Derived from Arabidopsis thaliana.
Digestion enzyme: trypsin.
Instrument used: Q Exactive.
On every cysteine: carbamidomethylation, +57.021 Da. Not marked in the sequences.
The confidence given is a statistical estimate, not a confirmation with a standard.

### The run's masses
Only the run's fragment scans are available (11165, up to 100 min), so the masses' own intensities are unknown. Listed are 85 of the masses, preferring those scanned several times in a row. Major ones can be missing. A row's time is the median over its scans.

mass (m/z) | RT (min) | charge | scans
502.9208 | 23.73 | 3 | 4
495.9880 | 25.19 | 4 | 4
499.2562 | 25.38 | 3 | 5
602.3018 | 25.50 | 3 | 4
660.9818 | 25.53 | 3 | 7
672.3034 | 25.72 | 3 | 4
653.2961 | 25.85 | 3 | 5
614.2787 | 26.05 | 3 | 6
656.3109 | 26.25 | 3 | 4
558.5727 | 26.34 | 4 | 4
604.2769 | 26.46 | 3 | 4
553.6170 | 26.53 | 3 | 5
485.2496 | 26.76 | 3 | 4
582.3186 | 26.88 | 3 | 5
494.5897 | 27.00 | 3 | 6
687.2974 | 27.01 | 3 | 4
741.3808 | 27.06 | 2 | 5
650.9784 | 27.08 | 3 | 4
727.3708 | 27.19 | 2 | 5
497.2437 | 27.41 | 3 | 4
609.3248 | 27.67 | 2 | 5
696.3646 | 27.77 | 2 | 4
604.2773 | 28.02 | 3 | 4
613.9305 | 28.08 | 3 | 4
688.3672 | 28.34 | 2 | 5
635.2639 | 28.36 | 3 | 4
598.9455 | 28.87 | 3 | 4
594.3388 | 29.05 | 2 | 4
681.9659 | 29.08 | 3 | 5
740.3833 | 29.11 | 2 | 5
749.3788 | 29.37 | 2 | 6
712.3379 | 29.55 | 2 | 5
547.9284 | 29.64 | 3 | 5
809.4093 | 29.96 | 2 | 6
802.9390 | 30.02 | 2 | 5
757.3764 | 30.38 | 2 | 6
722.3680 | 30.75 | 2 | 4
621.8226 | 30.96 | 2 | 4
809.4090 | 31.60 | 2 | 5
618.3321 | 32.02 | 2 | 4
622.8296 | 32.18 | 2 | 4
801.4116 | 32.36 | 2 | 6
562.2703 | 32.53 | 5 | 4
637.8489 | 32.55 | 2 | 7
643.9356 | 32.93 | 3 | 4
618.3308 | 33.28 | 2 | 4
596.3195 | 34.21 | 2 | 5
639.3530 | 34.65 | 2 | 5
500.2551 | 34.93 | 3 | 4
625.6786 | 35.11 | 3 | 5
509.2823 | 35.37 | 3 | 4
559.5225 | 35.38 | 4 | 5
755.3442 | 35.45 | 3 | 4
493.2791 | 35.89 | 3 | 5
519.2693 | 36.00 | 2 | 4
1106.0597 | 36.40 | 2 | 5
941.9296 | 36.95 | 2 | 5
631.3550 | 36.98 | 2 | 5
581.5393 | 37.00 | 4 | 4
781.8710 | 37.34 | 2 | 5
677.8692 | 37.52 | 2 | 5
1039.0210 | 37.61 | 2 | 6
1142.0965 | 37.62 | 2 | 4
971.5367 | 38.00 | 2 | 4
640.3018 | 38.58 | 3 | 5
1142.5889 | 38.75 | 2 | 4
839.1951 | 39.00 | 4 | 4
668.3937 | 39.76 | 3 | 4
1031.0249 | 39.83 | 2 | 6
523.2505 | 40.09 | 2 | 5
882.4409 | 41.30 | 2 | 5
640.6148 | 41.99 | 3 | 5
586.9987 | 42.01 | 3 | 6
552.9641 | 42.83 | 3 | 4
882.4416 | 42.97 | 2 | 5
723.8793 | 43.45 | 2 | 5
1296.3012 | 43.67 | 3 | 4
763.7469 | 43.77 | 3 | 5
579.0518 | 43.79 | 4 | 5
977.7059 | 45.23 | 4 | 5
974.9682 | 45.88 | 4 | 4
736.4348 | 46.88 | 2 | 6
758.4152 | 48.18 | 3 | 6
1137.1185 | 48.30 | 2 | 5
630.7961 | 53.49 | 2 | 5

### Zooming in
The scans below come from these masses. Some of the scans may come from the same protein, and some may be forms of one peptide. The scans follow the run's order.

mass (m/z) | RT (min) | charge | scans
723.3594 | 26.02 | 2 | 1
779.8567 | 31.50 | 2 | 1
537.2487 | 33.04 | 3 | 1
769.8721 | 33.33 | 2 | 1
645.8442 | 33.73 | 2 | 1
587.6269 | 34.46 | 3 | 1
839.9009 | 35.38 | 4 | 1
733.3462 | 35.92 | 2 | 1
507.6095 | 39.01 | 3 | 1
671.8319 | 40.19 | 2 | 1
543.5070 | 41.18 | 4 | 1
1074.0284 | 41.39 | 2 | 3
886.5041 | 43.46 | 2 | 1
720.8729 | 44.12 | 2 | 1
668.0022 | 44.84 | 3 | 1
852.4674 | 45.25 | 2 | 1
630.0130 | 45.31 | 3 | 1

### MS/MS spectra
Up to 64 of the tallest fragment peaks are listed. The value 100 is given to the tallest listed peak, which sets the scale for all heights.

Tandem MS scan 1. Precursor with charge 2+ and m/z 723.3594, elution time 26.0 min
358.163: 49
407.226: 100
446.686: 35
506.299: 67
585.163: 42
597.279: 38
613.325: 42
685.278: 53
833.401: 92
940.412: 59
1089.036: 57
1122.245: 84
Annotated peaks: 407.23: y3, 506.30: y4, 833.40: y7, 940.41: b8
Candidate peptides: {"VYVNHPDDVPYK": 0.90}
Protein: Imidazole glycerol phosphate synthase hisHF, chloroplastic (HISN4, Q9SZ30)

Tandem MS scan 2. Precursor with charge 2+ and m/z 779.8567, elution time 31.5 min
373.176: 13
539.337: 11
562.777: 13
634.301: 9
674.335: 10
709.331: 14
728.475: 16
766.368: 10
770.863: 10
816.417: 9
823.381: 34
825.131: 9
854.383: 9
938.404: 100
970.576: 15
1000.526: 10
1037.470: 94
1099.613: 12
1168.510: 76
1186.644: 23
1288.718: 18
Annotated peaks: 709.33: y6, 823.38: y7, 938.40: y8, 1037.47: y9, 1168.51: y10
Candidate peptides: {"GVSFMVDNCSTTAR(me)": 0.35}
Protein: Ketol-acid reductoisomerase, chloroplastic (At3g58610, Q05758), if the peptide is right

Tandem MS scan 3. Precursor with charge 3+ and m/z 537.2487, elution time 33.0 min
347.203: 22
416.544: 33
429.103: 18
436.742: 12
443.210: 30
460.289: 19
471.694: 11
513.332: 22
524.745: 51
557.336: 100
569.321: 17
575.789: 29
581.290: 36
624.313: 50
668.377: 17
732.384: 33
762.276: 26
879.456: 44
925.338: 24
Annotated peaks: 347.20: y3, 429.10: b4, 460.29: y4, 557.34: y5, 668.38: y6-NH3, 762.28: b7, 925.34: b8
Candidate peptides: {"AGEM(ox)LYGYQPLATR plus an aluminium ion in place of three protons (+23.958 Da), site not determined": 0.40}
Protein: Allene oxide synthase, chloroplastic (CYP74A, Q96242), if the peptide is right

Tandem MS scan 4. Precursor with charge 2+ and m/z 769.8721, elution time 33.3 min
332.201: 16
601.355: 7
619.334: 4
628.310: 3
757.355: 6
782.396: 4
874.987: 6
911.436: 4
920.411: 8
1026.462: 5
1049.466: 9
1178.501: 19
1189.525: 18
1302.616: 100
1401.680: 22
Annotated peaks: 619.33: y5, 628.31: b5, 757.36: b6, 782.40: y6, 911.44: y7, 920.41: b7, 1026.46: y8, 1049.47: b8, 1178.50: b9, 1189.53: y9, 1302.62: y10, 1401.68: y11
Candidate peptides: {"HVLYDEYEELTK": 0.99}
Protein: Pyridoxine/pyridoxamine 5'-phosphate oxidase 1, chloroplastic (PPOX1, Q9LTX3)

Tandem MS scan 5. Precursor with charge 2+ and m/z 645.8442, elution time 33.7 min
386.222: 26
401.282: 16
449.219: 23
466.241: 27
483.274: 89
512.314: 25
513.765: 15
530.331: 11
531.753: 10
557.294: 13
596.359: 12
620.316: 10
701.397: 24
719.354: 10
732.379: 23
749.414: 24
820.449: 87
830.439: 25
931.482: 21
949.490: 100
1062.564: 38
Annotated peaks: 386.22: y4, 466.24: y5-NH3, 483.27: y5, 596.36: y6, 732.38: y7-NH3, 749.41: y7, 820.45: y8, 931.48: y9-H2O, 949.49: y9, 1062.56: y10
Candidate peptides: {"DLLEAH(ox)IPPGGR": 0.90}
Protein: Photosystem I P700 chlorophyll a apoprotein A2 (psaB, P56767)

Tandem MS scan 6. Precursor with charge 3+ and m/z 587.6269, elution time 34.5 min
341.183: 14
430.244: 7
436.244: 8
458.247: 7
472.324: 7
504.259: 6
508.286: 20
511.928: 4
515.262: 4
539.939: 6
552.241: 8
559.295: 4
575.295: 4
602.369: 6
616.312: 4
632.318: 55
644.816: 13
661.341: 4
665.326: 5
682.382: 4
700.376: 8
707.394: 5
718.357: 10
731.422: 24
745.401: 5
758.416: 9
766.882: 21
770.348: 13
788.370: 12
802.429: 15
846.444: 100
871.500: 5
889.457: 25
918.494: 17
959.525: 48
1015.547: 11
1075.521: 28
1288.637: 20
Annotated peaks: 504.26: y4, 515.26: int PFGGVG, 575.30: y5, 616.31: y13++, 632.32: y6, 644.82: y14++, 718.36: y15++, 745.40: y7, 766.88: y16++, 802.43: y8, 889.46: y9, 1075.52: y11, 1288.64: y14
Candidate peptides: {"DLPFGGVGESGIGAYHGK": 0.50, "DLPFGGVGESGLGAYHGK": 0.50}
Protein: Aldehyde dehydrogenase family 3 member I1, chloroplastic (ALDH3I1, Q8W033)

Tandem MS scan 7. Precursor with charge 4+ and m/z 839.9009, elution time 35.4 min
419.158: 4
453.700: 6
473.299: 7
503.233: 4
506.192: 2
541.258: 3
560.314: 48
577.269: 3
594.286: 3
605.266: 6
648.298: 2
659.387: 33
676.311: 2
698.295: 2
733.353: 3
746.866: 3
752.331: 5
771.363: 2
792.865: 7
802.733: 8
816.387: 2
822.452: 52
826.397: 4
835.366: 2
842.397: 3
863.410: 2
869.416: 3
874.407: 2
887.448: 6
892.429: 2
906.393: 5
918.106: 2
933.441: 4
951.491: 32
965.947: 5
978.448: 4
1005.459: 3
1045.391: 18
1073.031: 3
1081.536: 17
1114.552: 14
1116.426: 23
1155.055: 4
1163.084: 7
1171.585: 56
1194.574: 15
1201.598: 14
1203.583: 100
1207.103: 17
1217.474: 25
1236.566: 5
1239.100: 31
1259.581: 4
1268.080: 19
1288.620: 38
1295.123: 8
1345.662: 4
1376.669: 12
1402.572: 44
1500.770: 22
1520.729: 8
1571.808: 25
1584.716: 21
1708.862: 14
Annotated peaks: 419.16: b4, 506.19: b5, 560.31: y5, 577.27: a6, 605.27: b6, 659.39: y6, 752.33: b7, 802.73: y22+++, 816.39: b8-CH4SO, 822.45: y7, 826.40: y23+++, 918.11: y25+++, 951.49: y8, 978.45: b19++, 1073.03: y20-NH3++, 1081.54: y20++, 1114.55: y9, 1155.06: y21++, 1171.59: y22-CH4SO++, 1194.57: y22-H2O++, 1201.60: y10, 1203.58: y22++, 1207.10: y23-CH4SO++, 1239.10: y23++, 1268.08: b24++, 1288.62: y11, 1376.67: y25++, 1500.77: y13, 1571.81: y14, 1584.72: b16-CH4SO, 1708.86: y15
Candidate peptides: {"GM(ox)VDSVFQAPM(ox)GTGTHHAVLSSYEYVSQGLR": 0.99}
Protein: Ribulose bisphosphate carboxylase/oxygenase activase, chloroplastic (RCA, P10896)

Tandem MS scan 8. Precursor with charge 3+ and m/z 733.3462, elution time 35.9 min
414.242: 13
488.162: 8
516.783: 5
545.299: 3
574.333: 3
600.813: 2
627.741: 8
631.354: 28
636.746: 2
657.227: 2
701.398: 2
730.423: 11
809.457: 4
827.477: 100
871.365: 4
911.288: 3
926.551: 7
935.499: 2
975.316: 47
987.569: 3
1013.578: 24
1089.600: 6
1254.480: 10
Annotated peaks: nothing assigned
Candidate peptides: no confident match

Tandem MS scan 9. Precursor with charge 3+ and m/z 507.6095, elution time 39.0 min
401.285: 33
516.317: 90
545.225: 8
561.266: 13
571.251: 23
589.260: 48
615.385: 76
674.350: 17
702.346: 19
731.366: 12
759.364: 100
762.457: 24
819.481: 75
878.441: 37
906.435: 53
Annotated peaks: 516.32: y4, 615.39: y5, 759.36: b6, 762.46: y6, 878.44: a7, 906.44: b7
Candidate peptides: {"EWSKLDFVQLQK": 0.90}
Protein: Uncharacterized protein (At5g04267, B3H5Q8)

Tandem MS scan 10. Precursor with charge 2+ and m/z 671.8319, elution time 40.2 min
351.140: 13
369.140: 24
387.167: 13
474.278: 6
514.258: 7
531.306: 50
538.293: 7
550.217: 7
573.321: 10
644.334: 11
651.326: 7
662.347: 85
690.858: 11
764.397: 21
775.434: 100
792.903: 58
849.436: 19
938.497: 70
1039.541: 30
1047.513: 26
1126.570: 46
Annotated peaks: 474.28: y3, 531.31: y4, 550.22: b5-H2O, 662.35: y5, 775.43: y6, 938.50: y7, 1039.54: y8, 1126.57: y9
Candidate peptides: {"ESSTYLMGWLR": 0.99}
Protein: Photosystem I P700 chlorophyll a apoprotein A2 (psaB, P56767)

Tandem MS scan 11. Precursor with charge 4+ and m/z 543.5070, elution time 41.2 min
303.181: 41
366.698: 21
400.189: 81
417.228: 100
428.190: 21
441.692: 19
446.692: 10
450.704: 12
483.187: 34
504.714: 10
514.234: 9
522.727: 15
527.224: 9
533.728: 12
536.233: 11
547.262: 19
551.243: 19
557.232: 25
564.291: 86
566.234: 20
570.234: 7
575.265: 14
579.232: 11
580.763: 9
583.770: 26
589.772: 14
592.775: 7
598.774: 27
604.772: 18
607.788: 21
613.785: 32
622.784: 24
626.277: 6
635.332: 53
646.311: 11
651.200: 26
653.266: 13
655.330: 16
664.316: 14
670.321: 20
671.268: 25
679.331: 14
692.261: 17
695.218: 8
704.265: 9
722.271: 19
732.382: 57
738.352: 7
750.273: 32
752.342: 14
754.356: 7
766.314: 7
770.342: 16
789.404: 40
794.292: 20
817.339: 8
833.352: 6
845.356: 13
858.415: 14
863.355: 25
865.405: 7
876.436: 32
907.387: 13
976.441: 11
Annotated peaks: 303.18: y3, 366.70: y7++, 400.19: y4-NH3, 417.23: y4, 547.26: y5-NH3, 564.29: y5, 635.33: y6, 695.22: b6, 732.38: y7, 789.40: y8, 794.29: b7, 858.42: y9-H2O, 876.44: y9, 907.39: b8
Candidate peptides: {"TSYGFDVLLSSTSGPAFNAGR with an aluminium ion in place of three protons (+23.958 Da); the site is not settled": 0.90}
Protein: Photosystem I P700 chlorophyll a apoprotein A2 (psaB, P56767)

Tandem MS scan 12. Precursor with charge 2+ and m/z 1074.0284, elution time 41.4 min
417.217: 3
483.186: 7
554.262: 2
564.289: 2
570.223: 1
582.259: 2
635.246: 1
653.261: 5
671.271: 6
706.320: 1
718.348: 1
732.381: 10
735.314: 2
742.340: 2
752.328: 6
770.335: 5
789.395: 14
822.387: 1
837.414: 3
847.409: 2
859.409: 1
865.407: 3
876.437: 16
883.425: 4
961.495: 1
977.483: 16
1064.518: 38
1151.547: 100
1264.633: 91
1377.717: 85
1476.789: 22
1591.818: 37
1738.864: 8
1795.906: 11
Relative to scan 11, this peptide measures about 23.96 Da lighter. Recurring here: that scan's y5, y7, y8 and y9. Shifted by that mass: scan 11's b6 to 671.27, b7 to 770.34, b8 to 883.43.
Annotated peaks: 417.22: y4, 483.19: int YGFD, 564.29: y5, 653.26: b6-H2O, 671.27: b6, 732.38: y7, 742.34: a7, 752.33: b7-H2O, 770.34: b7, 789.40: y8, 859.41: y9-NH3, 865.41: b8-H2O, 876.44: y9, 883.43: b8, 977.48: y10, 1064.52: y11, 1151.55: y12, 1264.63: y13, 1377.72: y14, 1476.79: y15, 1591.82: y16, 1738.86: y17, 1795.91: y18
Candidate peptides: {"TSYGFDVLLSSTSGPAFNAGR": 0.99}
Protein: Photosystem I P700 chlorophyll a apoprotein A2 (psaB, P56767)

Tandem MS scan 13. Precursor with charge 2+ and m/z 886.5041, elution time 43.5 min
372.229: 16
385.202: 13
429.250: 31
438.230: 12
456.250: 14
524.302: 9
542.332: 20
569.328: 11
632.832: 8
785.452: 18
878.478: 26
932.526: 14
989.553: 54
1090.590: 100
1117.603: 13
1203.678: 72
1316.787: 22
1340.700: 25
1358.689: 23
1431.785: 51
Annotated peaks: 372.23: y3, 429.25: y4, 438.23: b5-H2O, 456.25: b5, 542.33: y5, 569.33: b6, 785.45: y8, 932.53: y9, 989.55: y10, 1090.59: y11, 1203.68: y12, 1431.79: y14
Candidate peptides: {"AIGVDILTGFGSVLGPQK": 0.99}
Protein: Dihydrolipoyl dehydrogenase 1, chloroplastic (LPD1, A8MS68)

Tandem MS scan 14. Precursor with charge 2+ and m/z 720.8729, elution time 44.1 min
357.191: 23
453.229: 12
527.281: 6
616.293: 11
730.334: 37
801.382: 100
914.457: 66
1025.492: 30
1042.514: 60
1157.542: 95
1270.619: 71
Annotated peaks: 453.23: y3, 527.28: b5, 616.29: y4, 730.33: y5, 914.46: y7, 1025.49: y8-NH3, 1042.51: y8, 1157.54: y9, 1270.62: y10
Candidate peptides: {"AVLDQLANYFMR": 0.99}
Protein: COP9 signalosome complex subunit 3 (AT9943_LOCUS19111, A0A7G2FEI6)

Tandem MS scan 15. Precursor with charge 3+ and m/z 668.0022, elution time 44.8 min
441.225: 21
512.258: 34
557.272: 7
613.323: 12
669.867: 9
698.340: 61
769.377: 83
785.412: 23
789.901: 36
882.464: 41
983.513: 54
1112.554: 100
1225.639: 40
Annotated peaks: 441.23: y3, 512.26: y4, 557.27: int WQEL, 613.32: y10++, 669.87: y11++, 698.34: y5, 769.38: y6, 789.90: y13-NH3++, 882.46: y7, 983.51: y8, 1112.55: y9, 1225.64: y10
Candidate peptides: {"GYWQELIETLAWAHER": 0.99}
Protein: Photosystem I P700 chlorophyll a apoprotein A2 (psaB, P56767)

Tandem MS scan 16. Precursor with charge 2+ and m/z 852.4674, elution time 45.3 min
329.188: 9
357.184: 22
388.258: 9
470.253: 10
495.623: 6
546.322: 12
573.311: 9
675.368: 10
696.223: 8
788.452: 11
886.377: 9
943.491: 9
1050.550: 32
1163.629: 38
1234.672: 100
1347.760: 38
Annotated peaks: 357.18: b4, 388.26: y3, 470.25: b5, 546.32: y5, 573.31: y10-H2O++, 675.37: y6, 788.45: y7, 1050.55: y9, 1163.63: y10, 1234.67: y11, 1347.76: y12
Candidate peptides: {"AGEVIALDFIESAIQK": 0.99}
Protein: Phosphoethanolamine N-methyltransferase 2 (NMT2, Q944H0)

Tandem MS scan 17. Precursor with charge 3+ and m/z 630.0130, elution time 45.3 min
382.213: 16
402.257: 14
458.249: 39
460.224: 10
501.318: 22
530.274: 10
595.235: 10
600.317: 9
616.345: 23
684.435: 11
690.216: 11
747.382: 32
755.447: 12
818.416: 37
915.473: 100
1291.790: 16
Annotated peaks: 501.32: y4, 616.35: y5, 747.38: y6, 755.45: b8, 818.42: y7, 915.47: y8
Candidate peptides: {"LIFPGVGAFAPAMDVLNR": 0.90}
Protein: Imidazole glycerol phosphate synthase hisHF, chloroplastic (HISN4, Q9SZ30)

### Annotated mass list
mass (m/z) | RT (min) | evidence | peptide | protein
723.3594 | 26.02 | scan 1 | VYVNHPDDVPYK | HISN4
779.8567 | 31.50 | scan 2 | GVSFMVDNCSTTAR(me) (only a guess) | At3g58610, if the peptide is right
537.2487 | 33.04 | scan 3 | AGEM(ox)LYGYQPLATR + an aluminium ion in place of three protons (+23.958 Da) (site open) (only a guess) | CYP74A, if the peptide is right
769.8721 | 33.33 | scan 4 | HVLYDEYEELTK | PPOX1
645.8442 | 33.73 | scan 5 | DLLEAH(ox)IPPGGR | psaB
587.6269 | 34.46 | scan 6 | DLPFGGVGESGIGAYHGK (I or L uncertain) | ALDH3I1
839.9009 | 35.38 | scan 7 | GM(ox)VDSVFQAPM(ox)GTGTHHAVLSSYEYVSQGLR | RCA
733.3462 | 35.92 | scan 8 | unknown | -
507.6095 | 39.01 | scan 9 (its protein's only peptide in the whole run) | EWSKLDFVQLQK | Uncharacterized protein (B3H5Q8) (rests on one peptide)
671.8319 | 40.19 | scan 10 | ESSTYLMGWLR | psaB
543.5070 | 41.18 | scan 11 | TSYGFDVLLSSTSGPAFNAGR with an aluminium ion in place of three protons (+23.958 Da); the site is not settled | psaB
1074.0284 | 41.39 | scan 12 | TSYGFDVLLSSTSGPAFNAGR | psaB
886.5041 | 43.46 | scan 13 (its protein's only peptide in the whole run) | AIGVDILTGFGSVLGPQK | LPD1 (rests on one peptide)
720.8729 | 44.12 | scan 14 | AVLDQLANYFMR | COP9 signalosome complex subunit 3 (A0A7G2FEI6)
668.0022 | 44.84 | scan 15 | GYWQELIETLAWAHER | psaB
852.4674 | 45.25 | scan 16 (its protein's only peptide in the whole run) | AGEVIALDFIESAIQK | NMT2 (rests on one peptide)
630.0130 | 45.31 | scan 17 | LIFPGVGAFAPAMDVLNR | HISN4

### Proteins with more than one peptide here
- Scans 1 and 17: 2 peptides of Imidazole glycerol phosphate synthase hisHF, chloroplastic (HISN4, Q9SZ30). These scans cover residues 103-120 and 451-462 of its 592 residues.
- Scans 5, 10, 11, 12 and 15: 4 peptides of Photosystem I P700 chlorophyll a apoprotein A2 (psaB, P56767). These scans cover residues 303-314, 470-490, 611-621 and 669-684 of its 734 residues.